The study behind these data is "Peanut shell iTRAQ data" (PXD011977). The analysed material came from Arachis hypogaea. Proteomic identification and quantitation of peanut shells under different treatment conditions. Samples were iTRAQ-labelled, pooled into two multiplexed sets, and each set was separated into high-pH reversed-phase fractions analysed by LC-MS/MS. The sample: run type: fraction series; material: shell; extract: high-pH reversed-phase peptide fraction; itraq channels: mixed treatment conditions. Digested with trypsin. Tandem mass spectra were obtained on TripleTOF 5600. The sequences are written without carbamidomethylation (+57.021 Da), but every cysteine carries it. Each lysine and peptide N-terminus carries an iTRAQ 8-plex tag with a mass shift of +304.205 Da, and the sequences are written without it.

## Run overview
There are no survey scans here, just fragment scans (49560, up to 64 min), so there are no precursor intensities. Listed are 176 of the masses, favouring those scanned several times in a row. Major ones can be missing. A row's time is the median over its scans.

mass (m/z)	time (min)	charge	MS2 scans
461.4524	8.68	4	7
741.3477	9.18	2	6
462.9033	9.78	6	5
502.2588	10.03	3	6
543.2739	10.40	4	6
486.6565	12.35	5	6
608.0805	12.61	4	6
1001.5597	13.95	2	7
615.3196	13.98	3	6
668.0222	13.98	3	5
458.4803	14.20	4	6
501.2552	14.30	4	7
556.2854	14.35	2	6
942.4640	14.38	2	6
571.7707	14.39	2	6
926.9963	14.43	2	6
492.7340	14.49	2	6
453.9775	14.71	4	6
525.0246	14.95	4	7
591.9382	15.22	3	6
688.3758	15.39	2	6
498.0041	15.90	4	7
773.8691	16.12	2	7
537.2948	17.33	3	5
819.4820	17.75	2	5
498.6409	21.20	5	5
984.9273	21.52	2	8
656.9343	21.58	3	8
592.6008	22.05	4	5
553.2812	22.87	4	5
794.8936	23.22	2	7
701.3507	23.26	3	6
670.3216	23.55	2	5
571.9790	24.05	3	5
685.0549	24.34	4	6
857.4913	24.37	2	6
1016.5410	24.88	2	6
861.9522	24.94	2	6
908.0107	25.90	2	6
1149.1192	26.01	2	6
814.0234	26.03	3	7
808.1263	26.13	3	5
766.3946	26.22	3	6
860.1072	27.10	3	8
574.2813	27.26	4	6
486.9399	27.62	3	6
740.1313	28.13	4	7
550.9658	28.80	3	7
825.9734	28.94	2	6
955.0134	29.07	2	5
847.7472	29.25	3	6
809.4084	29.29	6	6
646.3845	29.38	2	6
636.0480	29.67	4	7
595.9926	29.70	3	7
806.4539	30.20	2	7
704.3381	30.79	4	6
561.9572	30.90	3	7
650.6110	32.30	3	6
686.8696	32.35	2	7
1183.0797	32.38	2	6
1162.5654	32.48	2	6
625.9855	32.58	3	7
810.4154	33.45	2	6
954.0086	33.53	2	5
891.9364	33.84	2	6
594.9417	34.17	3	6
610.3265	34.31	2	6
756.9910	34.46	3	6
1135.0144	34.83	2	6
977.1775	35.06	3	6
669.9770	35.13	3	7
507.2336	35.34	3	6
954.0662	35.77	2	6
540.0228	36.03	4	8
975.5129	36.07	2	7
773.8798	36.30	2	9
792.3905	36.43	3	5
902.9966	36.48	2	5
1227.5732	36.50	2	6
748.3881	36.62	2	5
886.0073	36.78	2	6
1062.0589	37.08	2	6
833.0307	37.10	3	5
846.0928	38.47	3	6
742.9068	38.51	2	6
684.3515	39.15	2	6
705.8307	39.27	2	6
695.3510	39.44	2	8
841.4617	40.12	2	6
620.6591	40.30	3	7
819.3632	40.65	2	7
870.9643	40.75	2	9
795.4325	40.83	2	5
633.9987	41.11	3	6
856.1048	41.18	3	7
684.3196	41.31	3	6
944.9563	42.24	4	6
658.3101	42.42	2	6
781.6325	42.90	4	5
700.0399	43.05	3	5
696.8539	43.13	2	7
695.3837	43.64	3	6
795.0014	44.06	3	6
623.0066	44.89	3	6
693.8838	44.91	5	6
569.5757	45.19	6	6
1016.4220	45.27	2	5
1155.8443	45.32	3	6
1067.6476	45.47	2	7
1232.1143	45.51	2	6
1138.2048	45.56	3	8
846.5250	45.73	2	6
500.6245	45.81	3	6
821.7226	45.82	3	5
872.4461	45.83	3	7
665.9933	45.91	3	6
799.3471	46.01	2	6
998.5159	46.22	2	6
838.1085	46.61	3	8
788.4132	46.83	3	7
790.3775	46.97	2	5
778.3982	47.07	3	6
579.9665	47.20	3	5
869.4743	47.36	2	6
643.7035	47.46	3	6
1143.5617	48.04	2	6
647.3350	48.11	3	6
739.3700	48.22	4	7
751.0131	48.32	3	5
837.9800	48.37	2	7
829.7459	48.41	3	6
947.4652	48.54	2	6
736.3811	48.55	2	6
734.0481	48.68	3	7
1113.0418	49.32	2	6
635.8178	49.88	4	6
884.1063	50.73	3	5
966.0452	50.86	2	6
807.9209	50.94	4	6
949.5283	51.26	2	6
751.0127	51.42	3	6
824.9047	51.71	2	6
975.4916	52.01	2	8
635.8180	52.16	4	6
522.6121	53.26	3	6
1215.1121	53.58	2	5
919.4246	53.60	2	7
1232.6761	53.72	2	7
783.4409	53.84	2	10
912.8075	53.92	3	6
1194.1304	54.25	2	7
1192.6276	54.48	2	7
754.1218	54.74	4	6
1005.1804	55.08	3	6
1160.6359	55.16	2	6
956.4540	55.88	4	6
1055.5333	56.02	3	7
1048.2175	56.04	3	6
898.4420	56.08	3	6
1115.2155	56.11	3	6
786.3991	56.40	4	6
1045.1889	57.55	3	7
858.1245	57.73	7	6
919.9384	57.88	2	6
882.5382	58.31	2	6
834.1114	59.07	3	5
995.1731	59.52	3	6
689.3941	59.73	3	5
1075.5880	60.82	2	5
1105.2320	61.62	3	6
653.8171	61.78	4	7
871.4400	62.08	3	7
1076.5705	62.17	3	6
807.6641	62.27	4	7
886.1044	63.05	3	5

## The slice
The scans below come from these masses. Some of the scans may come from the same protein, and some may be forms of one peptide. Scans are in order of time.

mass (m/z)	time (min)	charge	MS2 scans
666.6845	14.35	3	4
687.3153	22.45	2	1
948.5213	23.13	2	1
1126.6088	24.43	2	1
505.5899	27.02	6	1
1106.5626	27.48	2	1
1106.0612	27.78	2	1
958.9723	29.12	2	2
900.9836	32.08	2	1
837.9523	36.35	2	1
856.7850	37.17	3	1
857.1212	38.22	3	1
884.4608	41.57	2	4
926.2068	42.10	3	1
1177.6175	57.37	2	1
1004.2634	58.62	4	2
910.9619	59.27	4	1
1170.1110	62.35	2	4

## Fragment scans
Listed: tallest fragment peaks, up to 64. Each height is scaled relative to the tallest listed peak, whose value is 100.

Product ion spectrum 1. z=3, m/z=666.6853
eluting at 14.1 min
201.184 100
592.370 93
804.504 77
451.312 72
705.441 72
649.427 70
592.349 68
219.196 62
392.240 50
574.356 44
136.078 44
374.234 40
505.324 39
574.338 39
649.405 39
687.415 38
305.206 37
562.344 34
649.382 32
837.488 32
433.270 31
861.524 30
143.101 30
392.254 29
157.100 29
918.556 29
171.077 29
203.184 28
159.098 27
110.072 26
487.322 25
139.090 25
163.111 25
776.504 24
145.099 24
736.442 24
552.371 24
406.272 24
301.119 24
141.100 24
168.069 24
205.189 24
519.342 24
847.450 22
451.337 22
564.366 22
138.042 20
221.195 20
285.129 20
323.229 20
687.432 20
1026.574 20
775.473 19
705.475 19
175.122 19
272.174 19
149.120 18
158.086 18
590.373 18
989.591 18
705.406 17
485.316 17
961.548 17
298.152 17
Peptide: not identified

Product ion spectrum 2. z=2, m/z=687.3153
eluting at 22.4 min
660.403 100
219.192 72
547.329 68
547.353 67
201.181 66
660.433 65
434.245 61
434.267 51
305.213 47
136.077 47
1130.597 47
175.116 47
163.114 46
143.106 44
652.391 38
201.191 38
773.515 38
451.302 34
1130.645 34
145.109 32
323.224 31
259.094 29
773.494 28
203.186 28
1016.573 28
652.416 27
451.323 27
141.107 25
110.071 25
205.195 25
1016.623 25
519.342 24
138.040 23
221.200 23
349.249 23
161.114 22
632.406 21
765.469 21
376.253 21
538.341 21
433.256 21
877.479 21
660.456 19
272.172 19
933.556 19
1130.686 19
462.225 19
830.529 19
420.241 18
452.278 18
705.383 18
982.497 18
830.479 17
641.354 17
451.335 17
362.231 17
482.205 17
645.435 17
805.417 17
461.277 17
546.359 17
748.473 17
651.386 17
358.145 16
Peptide: not identified

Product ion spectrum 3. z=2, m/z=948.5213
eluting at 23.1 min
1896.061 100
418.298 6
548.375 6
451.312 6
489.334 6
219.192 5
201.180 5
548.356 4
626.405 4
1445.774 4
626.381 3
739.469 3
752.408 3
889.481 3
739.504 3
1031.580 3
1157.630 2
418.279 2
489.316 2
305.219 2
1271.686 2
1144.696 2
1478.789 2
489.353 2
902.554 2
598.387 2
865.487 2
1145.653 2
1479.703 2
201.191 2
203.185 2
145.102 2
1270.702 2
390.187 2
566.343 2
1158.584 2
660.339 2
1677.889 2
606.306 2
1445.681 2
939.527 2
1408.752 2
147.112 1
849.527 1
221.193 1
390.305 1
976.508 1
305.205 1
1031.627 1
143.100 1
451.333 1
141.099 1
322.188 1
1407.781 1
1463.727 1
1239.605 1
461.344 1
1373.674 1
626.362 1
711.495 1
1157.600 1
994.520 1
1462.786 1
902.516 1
Peptide: LAHLYEIGEDK (99%)
From: Alpha-mannosidase (Ahy_A06g029474, A0A445CTA4)
Assignments: [(1896.061, "parent"), (418.298, "b1"), (451.312, "y1"), (489.334, "b2"), (548.356, "y2-18"), (1445.774, "b10"), (626.381, "b3"), (739.469, "b4"), (752.408, "y4"), (1031.580, "b6"), (1271.686, "y8 M+1"), (1144.696, "b7"), (1478.789, "y10"), (902.554, "b5"), (598.387, "a3"), (865.487, "y5"), (1270.702, "y8"), (566.343, "y2"), (939.527, "parent-18(2+)"), (390.305, "a1"), (976.508, "y6-18"), (322.188, "internal AHL"), (1407.781, "y9"), (461.344, "a2"), (1157.600, "y7"), (994.520, "y6")]
Another precursor seems to contribute: GEDLGLSSGSSGQWNSQSTLPK (3+, m/z 948.48): y2 548.375, b3 606.306, y5 849.527, b6 889.481, b13 1479.703

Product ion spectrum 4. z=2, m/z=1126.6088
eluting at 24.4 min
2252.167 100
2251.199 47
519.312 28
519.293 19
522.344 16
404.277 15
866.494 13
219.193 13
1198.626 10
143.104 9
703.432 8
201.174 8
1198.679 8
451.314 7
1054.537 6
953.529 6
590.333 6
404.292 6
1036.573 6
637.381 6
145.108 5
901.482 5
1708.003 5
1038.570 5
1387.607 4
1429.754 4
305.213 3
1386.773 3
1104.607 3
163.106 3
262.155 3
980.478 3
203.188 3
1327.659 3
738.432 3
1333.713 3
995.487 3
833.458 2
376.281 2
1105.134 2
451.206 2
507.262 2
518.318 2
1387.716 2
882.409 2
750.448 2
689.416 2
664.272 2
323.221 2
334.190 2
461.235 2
Peptide: VN(+0.98)ALYSTPSIYTDAK (95%)
From: Alpha-mannosidase (Ahy_A06g029474, A0A445CTA4)
Assignments: [(519.312, "b2"), (522.344, "y2"), (404.277, "b1"), (866.494, "b5"), (703.432, "b4"), (1198.679, "y8"), (451.314, "y1"), (1054.537, "b7"), (953.529, "b6"), (590.333, "b3"), (1036.573, "b7-18"), (637.381, "y3"), (901.482, "y5"), (305.213, "whole tag"), (1386.773, "y10"), (738.432, "y4"), (1333.713, "b10-18"), (376.281, "a1"), (461.235, "internal PSIY")]

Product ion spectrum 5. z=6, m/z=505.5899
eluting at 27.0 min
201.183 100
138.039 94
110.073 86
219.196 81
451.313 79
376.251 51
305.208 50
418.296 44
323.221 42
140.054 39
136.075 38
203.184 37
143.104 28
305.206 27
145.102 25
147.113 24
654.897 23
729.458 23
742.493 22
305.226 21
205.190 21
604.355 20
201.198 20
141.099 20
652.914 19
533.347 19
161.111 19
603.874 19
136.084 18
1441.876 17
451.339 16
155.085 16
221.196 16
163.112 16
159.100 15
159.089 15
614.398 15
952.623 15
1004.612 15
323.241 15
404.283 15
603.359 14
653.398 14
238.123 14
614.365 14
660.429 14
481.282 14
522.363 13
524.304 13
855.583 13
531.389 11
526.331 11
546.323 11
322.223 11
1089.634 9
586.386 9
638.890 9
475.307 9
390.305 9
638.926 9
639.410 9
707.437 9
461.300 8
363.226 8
Peptide: unidentified

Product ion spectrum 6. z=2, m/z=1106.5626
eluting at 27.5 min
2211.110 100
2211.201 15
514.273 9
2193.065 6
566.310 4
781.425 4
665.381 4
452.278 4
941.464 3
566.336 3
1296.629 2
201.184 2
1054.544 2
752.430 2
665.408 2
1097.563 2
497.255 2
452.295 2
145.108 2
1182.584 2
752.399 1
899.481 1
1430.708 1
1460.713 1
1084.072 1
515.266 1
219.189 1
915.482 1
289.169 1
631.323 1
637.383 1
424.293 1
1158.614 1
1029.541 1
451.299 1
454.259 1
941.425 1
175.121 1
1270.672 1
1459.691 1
Peptide: FNVSYNQLCGPIPQGGR via the M+1 peak (99%)
From: Leucine-rich repeat-containing N-terminal plant-type domain-containing protein (Ahy_A03g010486, A0A445DM99)
Assignments: [(2211.110, "parent"), (514.273, "y5"), (781.425, "y8"), (665.381, "b3"), (452.278, "b1"), (941.464, "y9"), (566.336, "b2"), (1296.629, "y12"), (1054.544, "y10"), (752.430, "b4"), (1097.563, "parent-17(2+)"), (497.255, "y5-17"), (1182.584, "y11"), (1430.708, "b9"), (1460.713, "y13 M+1"), (915.482, "b5"), (289.169, "y3"), (637.383, "a3"), (424.293, "a1"), (1029.541, "b6"), (175.121, "y1"), (1270.672, "b8"), (1459.691, "y13")]

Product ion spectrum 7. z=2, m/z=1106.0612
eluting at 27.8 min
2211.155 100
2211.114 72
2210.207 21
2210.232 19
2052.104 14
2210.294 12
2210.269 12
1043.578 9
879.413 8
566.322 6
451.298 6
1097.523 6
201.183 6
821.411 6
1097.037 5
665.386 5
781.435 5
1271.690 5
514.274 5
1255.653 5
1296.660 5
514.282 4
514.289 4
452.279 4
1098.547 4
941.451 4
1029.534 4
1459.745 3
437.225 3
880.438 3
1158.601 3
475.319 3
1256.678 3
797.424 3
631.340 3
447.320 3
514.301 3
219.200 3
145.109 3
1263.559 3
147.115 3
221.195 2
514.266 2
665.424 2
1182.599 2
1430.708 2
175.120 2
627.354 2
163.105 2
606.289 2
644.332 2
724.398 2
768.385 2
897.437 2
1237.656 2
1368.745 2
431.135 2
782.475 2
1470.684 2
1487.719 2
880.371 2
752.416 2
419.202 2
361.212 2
Peptide: FNVSYNQLCGPIPQGGR (99%)
From: Leucine-rich repeat-containing N-terminal plant-type domain-containing protein (Ahy_A03g010486, A0A445DM99)
Assignments: [(2211.114, "parent"), (566.322, "b2"), (1097.523, "parent-17(2+)"), (1097.037, "parent-18(2+)"), (665.386, "b3"), (781.435, "y8"), (514.274, "y5"), (1296.660, "y12"), (452.279, "b1"), (941.451, "y9"), (1029.534, "b6"), (1459.745, "y13"), (880.438, "y16(2+)"), (1182.599, "y11"), (1430.708, "b9"), (175.120, "y1"), (627.354, "y6"), (724.398, "y7"), (1470.684, "b10-17"), (1487.719, "b10"), (752.416, "b4")]

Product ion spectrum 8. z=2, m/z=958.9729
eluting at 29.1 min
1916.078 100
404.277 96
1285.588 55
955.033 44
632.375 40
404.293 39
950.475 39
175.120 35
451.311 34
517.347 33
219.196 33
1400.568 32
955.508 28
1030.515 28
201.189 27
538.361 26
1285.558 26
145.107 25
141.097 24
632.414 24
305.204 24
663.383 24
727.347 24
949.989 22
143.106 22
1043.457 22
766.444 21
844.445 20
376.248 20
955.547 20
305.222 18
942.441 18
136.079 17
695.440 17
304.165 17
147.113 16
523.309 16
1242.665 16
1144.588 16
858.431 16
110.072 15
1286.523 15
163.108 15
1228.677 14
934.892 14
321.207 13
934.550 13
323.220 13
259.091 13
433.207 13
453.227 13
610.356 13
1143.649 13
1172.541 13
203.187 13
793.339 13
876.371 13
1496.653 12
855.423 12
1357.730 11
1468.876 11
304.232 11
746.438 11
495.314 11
Peptide: VLDNQTSQFFEER (99%)
From: Transglutaminase-like domain-containing protein (Ahy_A06g027504, A0A445CNW0)
Assignments: [(404.277, "b1"), (1285.588, "y10"), (632.375, "b3"), (950.475, "parent-17(2+)"), (175.120, "y1"), (517.347, "b2"), (1400.568, "y11"), (727.347, "y5"), (949.989, "parent-18(2+)"), (1043.457, "y8"), (942.441, "y7"), (304.165, "y2"), (433.207, "y3"), (1496.653, "y12-17"), (855.423, "y6"), (746.438, "b4")]

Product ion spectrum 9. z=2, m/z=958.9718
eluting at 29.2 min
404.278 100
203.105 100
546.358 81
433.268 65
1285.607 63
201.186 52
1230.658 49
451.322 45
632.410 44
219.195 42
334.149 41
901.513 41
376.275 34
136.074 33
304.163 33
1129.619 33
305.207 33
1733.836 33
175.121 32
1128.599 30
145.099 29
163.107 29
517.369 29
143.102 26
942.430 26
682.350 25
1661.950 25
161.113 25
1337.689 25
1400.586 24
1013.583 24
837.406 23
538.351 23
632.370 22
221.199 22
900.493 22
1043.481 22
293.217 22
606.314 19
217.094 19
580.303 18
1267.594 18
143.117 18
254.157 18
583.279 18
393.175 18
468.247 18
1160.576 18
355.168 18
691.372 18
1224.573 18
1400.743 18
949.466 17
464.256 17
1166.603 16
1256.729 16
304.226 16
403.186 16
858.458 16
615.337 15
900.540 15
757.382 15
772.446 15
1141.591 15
The same precursor as scan 8 and at about the same time. Shared peaks include that scan's b1, y1, y2, y7, y10 and y11.
Peptide: VLDNQTSQFFEER (99%)
From: Transglutaminase-like domain-containing protein (Ahy_A06g027504, A0A445CNW0)
Assignments: [(404.278, "b1"), (1285.607, "y10"), (632.410, "b3"), (376.275, "a1"), (304.163, "y2"), (175.121, "y1"), (517.369, "b2"), (942.430, "y7"), (1337.689, "b9"), (1400.586, "y11"), (837.406, "y6-18"), (1043.481, "y8"), (1267.594, "y10-18")]

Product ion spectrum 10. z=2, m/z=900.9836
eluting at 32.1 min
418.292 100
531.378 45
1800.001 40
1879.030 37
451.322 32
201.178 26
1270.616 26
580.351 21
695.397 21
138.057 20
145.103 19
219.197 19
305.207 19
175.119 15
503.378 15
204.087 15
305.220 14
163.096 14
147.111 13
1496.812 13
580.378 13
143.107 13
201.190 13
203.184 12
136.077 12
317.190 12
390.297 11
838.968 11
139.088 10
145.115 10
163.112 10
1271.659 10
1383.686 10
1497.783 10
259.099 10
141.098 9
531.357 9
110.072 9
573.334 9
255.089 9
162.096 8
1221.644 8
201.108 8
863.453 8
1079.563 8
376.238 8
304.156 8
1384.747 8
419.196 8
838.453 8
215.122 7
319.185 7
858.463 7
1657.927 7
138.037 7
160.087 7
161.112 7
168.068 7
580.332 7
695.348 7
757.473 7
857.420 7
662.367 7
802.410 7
Peptide: LLPEWYN(+0.98)EK (99%)
From: monodehydroascorbate reductase (NADH) (Ahy_A02g005596, A0A445E7N6)
Assignments: [(418.292, "b1"), (531.378, "b2"), (451.322, "y1"), (1270.616, "y7"), (580.351, "y2"), (695.397, "y3"), (305.207, "whole tag"), (503.378, "a2"), (136.077, "imm(Y)"), (390.297, "a1"), (1383.686, "y8"), (1221.644, "b7"), (858.463, "y4"), (757.473, "b4")]

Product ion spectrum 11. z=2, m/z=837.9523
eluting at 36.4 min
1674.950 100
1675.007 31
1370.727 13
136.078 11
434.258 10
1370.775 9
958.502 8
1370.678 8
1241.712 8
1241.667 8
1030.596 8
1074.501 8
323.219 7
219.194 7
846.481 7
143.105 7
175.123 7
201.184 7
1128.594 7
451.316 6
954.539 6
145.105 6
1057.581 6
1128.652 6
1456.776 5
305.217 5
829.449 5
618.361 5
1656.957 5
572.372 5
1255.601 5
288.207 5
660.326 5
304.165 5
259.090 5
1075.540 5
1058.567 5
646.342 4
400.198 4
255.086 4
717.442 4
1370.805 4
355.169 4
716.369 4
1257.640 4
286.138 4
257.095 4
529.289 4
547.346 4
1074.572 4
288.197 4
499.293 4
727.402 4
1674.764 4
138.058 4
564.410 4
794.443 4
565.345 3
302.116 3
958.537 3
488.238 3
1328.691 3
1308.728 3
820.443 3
Peptide: ELAVELAPMEIR (99%)
From: Alpha-mannosidase (Ahy_A06g029474, A0A445CTA4)
Assignments: [(1674.950, "parent"), (434.258, "b1"), (958.502, "y8"), (1241.712, "y11"), (1030.596, "b7"), (846.481, "b5"), (175.123, "y1"), (1128.594, "y10"), (1057.581, "y9"), (305.217, "whole tag"), (829.449, "y7"), (618.361, "b3"), (288.207, "y2"), (1058.567, "y9 M+1"), (717.442, "b4"), (716.369, "y6"), (529.289, "y9(2+)"), (547.346, "b2")]

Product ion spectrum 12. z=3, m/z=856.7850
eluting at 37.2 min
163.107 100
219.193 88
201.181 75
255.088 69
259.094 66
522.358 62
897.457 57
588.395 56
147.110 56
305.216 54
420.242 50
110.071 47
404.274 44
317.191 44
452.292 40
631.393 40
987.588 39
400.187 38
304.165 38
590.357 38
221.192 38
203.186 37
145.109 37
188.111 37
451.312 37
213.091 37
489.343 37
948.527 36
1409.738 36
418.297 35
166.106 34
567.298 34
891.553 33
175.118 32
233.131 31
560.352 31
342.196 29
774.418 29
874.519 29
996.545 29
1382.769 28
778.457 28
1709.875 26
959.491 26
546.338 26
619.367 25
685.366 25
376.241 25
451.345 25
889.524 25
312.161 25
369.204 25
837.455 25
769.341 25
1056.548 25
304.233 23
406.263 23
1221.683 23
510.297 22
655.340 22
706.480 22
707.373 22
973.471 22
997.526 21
Peptide: VVGAFLESGTPEENQAIAK (90%)
From: monodehydroascorbate reductase (NADH) (Ahy_A02g005596, A0A445E7N6)
Assignments: [(522.358, "y2"), (404.274, "b1"), (631.393, "b4"), (451.312, "y1"), (948.527, "y6"), (891.553, "b6"), (560.352, "b3"), (996.545, "y16-17(2+)"), (778.457, "b5"), (706.480, "y4")]

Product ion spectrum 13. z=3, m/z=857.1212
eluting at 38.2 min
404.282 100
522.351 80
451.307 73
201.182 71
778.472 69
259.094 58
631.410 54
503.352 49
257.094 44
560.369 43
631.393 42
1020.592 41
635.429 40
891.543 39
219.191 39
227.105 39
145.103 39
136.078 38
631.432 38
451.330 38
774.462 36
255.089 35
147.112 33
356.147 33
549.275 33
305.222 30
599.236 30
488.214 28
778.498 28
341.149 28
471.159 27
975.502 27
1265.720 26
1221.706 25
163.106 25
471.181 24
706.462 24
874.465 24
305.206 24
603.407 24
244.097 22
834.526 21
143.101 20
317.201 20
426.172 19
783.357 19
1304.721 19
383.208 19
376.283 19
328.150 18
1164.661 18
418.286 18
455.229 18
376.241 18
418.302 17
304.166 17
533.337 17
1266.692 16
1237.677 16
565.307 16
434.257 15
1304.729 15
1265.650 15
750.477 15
Compared with scan 12, the neutral mass is about 1.01 Da heavier. Shared peaks include scan 12's b1, b5, b6, y1 and y2.
Peptide: VVGAFLESGTPEEN(+0.98)QAIAK (65%) or VVGAFLESGTPEENQAIAK via the M+1 peak (30%)
From: monodehydroascorbate reductase (NADH) (Ahy_A02g005596, A0A445E7N6)
Assignments (best match): [(404.282, "b1"), (522.351, "y2"), (451.307, "y1"), (778.472, "b5"), (631.410, "b4"), (503.352, "b2"), (560.369, "b3"), (1020.592, "b7"), (635.429, "y3"), (891.543, "b6"), (356.147, "internal PEE"), (599.236, "internal PEEN(+0.98)Q"), (1265.720, "b10"), (706.462, "y4"), (305.206, "whole tag"), (603.407, "a4"), (834.526, "y5"), (1304.721, "y9"), (376.283, "a1"), (328.150, "internal TPE"), (1164.661, "b9"), (750.477, "a5")]

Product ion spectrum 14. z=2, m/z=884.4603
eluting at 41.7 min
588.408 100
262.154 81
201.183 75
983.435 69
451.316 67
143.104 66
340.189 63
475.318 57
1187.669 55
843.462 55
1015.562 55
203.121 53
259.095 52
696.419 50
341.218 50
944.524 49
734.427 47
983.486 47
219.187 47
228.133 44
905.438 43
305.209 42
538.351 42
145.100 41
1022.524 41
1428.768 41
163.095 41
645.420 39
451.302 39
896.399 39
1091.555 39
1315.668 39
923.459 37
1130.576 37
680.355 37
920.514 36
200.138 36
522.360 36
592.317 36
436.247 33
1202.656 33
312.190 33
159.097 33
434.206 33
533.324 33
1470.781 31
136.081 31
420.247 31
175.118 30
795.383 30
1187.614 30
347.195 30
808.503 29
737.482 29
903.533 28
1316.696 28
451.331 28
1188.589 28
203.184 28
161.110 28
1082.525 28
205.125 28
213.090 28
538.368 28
Peptide: unassigned

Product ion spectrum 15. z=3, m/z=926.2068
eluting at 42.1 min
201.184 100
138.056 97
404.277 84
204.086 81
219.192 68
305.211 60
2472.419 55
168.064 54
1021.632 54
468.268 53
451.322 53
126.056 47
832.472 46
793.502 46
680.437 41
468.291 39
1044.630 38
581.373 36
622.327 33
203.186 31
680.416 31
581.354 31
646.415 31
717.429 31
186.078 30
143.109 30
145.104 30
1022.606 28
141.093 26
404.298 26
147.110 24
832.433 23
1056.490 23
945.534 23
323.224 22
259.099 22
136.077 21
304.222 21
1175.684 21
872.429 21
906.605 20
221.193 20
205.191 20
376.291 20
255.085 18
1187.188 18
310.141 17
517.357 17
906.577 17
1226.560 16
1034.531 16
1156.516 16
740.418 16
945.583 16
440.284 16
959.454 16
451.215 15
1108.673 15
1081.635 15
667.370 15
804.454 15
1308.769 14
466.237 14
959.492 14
Peptide: VLEADIVVVGVGGRPQTALFK (90%)
From: monodehydroascorbate reductase (NADH) (Ahy_A02g005596, A0A445E7N6)
Assignments: [(404.277, "b1"), (305.211, "whole tag"), (1021.632, "y17-18(2+)"), (451.322, "y1"), (832.472, "b5"), (1044.630, "b7"), (581.354, "y2-17"), (646.415, "b3"), (717.429, "b4"), (945.534, "b6"), (376.291, "a1"), (1187.188, "y20(2+)"), (517.357, "b2"), (1108.673, "y7"), (1081.635, "b19-17(2+)")]

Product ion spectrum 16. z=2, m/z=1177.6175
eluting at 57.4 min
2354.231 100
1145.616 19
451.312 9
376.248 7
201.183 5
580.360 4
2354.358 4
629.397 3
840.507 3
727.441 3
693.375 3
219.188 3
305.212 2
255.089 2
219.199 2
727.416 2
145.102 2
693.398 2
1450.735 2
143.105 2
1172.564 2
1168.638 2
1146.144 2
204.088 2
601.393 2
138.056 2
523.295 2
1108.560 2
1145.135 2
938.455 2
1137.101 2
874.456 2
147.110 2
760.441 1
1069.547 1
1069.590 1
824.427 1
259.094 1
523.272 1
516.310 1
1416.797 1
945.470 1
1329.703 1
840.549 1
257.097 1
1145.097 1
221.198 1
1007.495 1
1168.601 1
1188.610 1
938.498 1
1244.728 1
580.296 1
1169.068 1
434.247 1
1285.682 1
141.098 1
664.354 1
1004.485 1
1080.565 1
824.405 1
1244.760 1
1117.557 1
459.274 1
Peptide: AM(+15.99)GIMNSFINDIFEK (99%)
From: Histone H2B (Ahy_A01g003225, A0A445ESG0)
Assignments: [(2354.231, "parent"), (1145.616, "parent-64(2+)"), (451.312, "y1"), (376.248, "b1"), (580.360, "y2"), (629.397, "b4-64"), (840.507, "y4"), (727.441, "y3"), (305.212, "whole tag"), (693.398, "b4"), (1450.735, "b11-64"), (1172.564, "b8"), (523.295, "b2"), (1108.560, "b8-64"), (938.455, "b6"), (1069.590, "y6"), (824.427, "b5"), (516.310, "b3-64"), (1416.797, "y9"), (1329.703, "y8"), (1007.495, "b7-18"), (1168.601, "parent-18(2+)"), (938.498, "y5-17"), (580.296, "b3"), (1169.068, "parent-17(2+)"), (1285.682, "b9")]

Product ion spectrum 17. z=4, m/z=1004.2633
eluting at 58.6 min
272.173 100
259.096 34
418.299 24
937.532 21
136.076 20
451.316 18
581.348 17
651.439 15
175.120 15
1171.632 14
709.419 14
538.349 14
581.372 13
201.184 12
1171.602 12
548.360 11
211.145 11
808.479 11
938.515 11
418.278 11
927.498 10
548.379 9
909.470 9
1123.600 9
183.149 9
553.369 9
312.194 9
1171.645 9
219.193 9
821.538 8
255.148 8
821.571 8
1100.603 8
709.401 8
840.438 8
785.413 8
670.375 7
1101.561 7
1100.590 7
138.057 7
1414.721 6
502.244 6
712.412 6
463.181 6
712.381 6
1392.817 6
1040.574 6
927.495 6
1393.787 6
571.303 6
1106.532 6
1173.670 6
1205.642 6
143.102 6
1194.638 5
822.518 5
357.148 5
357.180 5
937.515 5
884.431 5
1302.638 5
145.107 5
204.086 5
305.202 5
Peptide: LYMQSLTASDVAPIPLTPSYDGALVSYADGILDPR (90%)
From: Peptidase S9 prolyl oligopeptidase catalytic domain-containing protein (Ahy_A01g004743, A0A445EWY5)
Assignments: [(272.173, "y2"), (418.299, "b1"), (136.076, "imm(Y)"), (581.348, "b2"), (175.120, "y1"), (211.145, "internal PI"), (909.470, "b5-18"), (1123.600, "b7-18"), (183.149, "internal PI-28"), (553.369, "a2"), (312.194, "internal PLT"), (255.148, "y2-17"), (840.438, "b4"), (785.413, "y7"), (670.375, "y6"), (1101.561, "y21-18(2+)"), (1414.721, "b10"), (712.412, "b3"), (463.181, "internal PSYD"), (1040.574, "b6"), (927.495, "b5"), (1106.532, "y10"), (1205.642, "y11"), (1194.638, "b8-18"), (357.180, "internal DGAL")]

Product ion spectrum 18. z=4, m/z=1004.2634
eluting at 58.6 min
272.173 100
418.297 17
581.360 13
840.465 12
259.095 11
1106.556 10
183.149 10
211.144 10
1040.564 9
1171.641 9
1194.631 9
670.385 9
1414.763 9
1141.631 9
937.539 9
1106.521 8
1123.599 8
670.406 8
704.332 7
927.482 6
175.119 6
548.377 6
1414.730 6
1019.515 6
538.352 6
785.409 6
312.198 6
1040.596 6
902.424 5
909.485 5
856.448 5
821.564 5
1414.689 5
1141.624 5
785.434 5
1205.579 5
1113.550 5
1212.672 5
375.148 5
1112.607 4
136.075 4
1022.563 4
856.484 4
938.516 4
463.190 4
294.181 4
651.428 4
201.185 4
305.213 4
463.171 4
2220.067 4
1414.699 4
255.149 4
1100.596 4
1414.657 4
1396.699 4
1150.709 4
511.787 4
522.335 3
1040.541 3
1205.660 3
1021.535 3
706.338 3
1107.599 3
The same precursor as scan 17 and at about the same time. Recurring here: that scan's b5, b6, b10, y1, y2, y6, y7 and y10.
Peptide: LYMQSLTASDVAPIPLTPSYDGALVSYADGILDPR (99%)
From: Peptidase S9 prolyl oligopeptidase catalytic domain-containing protein (Ahy_A01g004743, A0A445EWY5)
Assignments: [(272.173, "y2"), (418.297, "b1"), (581.360, "b2"), (840.465, "b4"), (1106.556, "y10"), (183.149, "internal PI-28"), (211.144, "internal PI"), (1040.564, "b6"), (1194.631, "b8-18"), (670.385, "y6"), (1123.599, "b7-18"), (927.482, "b5"), (175.119, "y1"), (1414.730, "b10"), (1019.515, "y9"), (785.409, "y7"), (909.485, "b5-18"), (856.448, "y8"), (1141.624, "b7"), (1205.579, "y11"), (1212.672, "b8"), (375.148, "internal TASD"), (136.075, "imm(Y)"), (1022.563, "b6-18"), (305.213, "whole tag"), (2220.067, "y21"), (255.149, "y2-17"), (1396.699, "b10-18"), (522.335, "internal PIPLT")]

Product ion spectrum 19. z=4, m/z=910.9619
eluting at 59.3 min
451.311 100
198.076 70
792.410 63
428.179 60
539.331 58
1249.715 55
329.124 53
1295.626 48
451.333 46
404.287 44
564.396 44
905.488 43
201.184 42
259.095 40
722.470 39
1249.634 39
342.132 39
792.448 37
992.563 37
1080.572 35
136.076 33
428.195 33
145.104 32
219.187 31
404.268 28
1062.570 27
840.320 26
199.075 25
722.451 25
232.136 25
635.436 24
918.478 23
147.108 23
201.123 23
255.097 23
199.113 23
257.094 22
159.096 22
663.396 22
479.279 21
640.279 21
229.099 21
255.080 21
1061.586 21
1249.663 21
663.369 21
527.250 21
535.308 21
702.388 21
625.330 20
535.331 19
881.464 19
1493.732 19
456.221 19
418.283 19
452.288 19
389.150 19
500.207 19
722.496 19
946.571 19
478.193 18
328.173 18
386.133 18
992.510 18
Peptide: VMQELSSIGLMPEDWGGDTPMVQISALK (90%)
From: Translation initiation factor IF-2, chloroplastic (Ahy_A07g036905, A0A445CHB0)
Assignments: [(451.311, "y1"), (792.410, "b4"), (404.287, "b1"), (564.396, "y2"), (905.488, "b5"), (722.470, "y4"), (342.132, "internal PED"), (992.563, "b6"), (1062.570, "b7-17"), (635.436, "y3"), (1061.586, "b7-18"), (1249.663, "b9"), (663.369, "b3"), (535.331, "b2"), (1493.732, "b11"), (456.221, "internal PMVQ"), (418.283, "y5(2+)"), (389.150, "internal MQE"), (946.571, "y6-17")]

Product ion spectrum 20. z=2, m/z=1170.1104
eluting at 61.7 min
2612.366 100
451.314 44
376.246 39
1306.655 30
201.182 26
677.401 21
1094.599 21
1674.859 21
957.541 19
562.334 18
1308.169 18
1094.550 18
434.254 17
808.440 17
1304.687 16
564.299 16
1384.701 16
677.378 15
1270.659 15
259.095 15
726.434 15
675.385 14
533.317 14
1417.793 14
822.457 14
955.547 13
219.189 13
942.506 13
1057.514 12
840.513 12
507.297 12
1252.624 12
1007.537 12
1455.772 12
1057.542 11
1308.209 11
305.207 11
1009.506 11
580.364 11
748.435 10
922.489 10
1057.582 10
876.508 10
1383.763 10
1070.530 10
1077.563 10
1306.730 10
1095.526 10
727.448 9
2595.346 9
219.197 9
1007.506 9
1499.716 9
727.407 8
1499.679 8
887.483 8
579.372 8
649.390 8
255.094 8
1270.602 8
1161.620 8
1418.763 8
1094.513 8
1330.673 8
Relative to scan 16, this peptide measures about 15.01 Da lighter. Shared peaks include that scan's b1, y1, y2, y3 and y4.
Peptide: AMGIMNSFIN(+0.98)DIFEK (98%)
From: Histone H2B (Ahy_A01g003225, A0A445ESG0)
Assignments: [(451.314, "y1"), (376.246, "b1"), (677.401, "b4"), (562.334, "y2-18"), (808.440, "b5"), (564.299, "b3"), (1384.701, "b10"), (1417.793, "y9"), (955.547, "y5"), (840.513, "y4"), (507.297, "b2"), (1252.624, "b9-17"), (1009.506, "b7"), (580.364, "y2"), (922.489, "b6"), (1070.530, "y6"), (727.448, "y3"), (1499.716, "b11"), (1161.620, "parent-17(2+)"), (1330.673, "y8")]

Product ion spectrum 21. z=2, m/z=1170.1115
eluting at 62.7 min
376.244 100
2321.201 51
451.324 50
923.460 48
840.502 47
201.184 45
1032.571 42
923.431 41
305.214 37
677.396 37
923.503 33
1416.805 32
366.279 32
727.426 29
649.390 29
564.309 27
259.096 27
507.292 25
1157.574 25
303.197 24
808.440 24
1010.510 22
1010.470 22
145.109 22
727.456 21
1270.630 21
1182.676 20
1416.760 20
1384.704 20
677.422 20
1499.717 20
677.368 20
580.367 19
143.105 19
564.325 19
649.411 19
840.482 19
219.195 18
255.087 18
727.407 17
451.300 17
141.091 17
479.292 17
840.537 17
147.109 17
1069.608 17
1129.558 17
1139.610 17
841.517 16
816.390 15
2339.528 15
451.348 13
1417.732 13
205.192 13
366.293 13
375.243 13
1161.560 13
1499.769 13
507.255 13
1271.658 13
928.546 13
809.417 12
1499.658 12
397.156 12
The same precursor as scan 20. A modification may sit on another residue here, which would move the fragments between the two sites. Recurring here: scan 20's b3, b4, b5, b10, b11, y1, y2 and y4.
Peptide: AMGIMN(+0.98)SFINDIFEK (99%)
From: Histone H2B (Ahy_A01g003225, A0A445ESG0)
Assignments: [(376.244, "b1"), (451.324, "y1"), (923.460, "b6"), (840.502, "y4"), (305.214, "whole tag"), (677.396, "b4"), (727.426, "y3"), (564.309, "b3"), (507.292, "b2"), (1157.574, "b8"), (808.440, "b5"), (1010.510, "b7"), (1270.630, "b9"), (1182.676, "y7"), (1416.760, "y9"), (1384.704, "b10"), (1499.717, "b11"), (580.367, "y2"), (649.411, "a4"), (479.292, "a2"), (1069.608, "y6"), (1129.558, "a8"), (841.517, "y4 M+1"), (1161.560, "parent-17(2+)")]

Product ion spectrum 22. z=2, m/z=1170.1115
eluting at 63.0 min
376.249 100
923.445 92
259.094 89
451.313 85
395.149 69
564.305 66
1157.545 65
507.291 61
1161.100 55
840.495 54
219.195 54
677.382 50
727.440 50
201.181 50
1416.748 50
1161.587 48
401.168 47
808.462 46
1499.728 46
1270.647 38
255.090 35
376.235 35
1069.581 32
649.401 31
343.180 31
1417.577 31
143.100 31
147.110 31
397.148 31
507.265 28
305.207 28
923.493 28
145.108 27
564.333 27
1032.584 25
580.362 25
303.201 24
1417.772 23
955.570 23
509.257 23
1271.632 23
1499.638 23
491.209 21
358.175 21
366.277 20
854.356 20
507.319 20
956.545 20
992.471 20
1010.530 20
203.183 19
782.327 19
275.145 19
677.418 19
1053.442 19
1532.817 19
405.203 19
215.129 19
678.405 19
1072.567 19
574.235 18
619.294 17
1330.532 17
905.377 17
Same precursor as scan 21 and at about the same time. Recurring here: scan 21's b7, b9, b11, y1, y2, y3, y4 and y9.
Peptide: AMGIMN(+0.98)SFINDIFEK (99%)
From: Histone H2B (Ahy_A01g003225, A0A445ESG0)
Assignments: [(376.249, "b1"), (923.445, "b6"), (451.313, "y1"), (564.305, "b3"), (1157.545, "b8"), (507.291, "b2"), (1161.100, "parent-18(2+)"), (840.495, "y4"), (677.382, "b4"), (727.440, "y3"), (1416.748, "y9"), (1161.587, "parent-17(2+)"), (808.462, "b5"), (1499.728, "b11"), (1270.647, "b9"), (1069.581, "y6"), (649.401, "a4"), (305.207, "whole tag"), (580.362, "y2"), (1417.772, "y9 M+1"), (955.570, "y5"), (1271.632, "b9 M+1"), (992.471, "b7-18"), (1010.530, "b7")]

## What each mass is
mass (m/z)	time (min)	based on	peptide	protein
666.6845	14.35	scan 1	unlabelled	-
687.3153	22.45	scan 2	unlabelled	-
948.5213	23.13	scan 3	LAHLYEIGEDK	Alpha-mannosidase (A0A445CTA4)
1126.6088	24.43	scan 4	VN(+0.98)ALYSTPSIYTDAK	Alpha-mannosidase (A0A445CTA4)
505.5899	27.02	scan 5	unlabelled	-
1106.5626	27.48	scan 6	FNVSYNQLCGPIPQGGR via the M+1 peak	Leucine-rich repeat-containing N-terminal plant-type domain-containing protein (A0A445DM99)
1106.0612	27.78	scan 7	FNVSYNQLCGPIPQGGR	Leucine-rich repeat-containing N-terminal plant-type domain-containing protein (A0A445DM99)
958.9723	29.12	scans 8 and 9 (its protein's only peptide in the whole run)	VLDNQTSQFFEER	Transglutaminase-like domain-containing protein (A0A445CNW0) (rests on one peptide)
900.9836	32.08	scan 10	LLPEWYN(+0.98)EK	monodehydroascorbate reductase (NADH) (A0A445E7N6)
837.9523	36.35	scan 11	ELAVELAPMEIR	Alpha-mannosidase (A0A445CTA4)
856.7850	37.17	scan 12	VVGAFLESGTPEENQAIAK	monodehydroascorbate reductase (NADH) (A0A445E7N6)
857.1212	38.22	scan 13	VVGAFLESGTPEEN(+0.98)QAIAK (uncertain)	monodehydroascorbate reductase (NADH) (A0A445E7N6)
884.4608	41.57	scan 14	unlabelled	-
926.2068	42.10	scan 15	VLEADIVVVGVGGRPQTALFK	monodehydroascorbate reductase (NADH) (A0A445E7N6)
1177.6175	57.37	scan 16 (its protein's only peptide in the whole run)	AM(+15.99)GIMNSFINDIFEK	Histone H2B (A0A445ESG0) (rests on one peptide)
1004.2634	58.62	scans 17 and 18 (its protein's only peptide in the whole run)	LYMQSLTASDVAPIPLTPSYDGALVSYADGILDPR	Peptidase S9 prolyl oligopeptidase catalytic domain-containing protein (A0A445EWY5) (rests on one peptide)
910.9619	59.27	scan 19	VMQELSSIGLMPEDWGGDTPMVQISALK	Translation initiation factor IF-2, chloroplastic (A0A445CHB0)
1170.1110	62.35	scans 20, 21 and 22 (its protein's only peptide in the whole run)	AMGIMN(+0.98)SFINDIFEK	Histone H2B (A0A445ESG0) (rests on one peptide)

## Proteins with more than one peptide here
- Scans 3, 4 and 11: 3 peptides of Alpha-mannosidase (Ahy_A06g029474, A0A445CTA4). These scans cover residues 317-331, 916-926 and 991-1002 of its 1020 residues.
- Scans 10, 12, 13 and 15: 3 peptides of monodehydroascorbate reductase (NADH) (Ahy_A02g005596, A0A445E7N6). These scans cover residues 76-84, 248-268 and 390-408 of its 433 residues.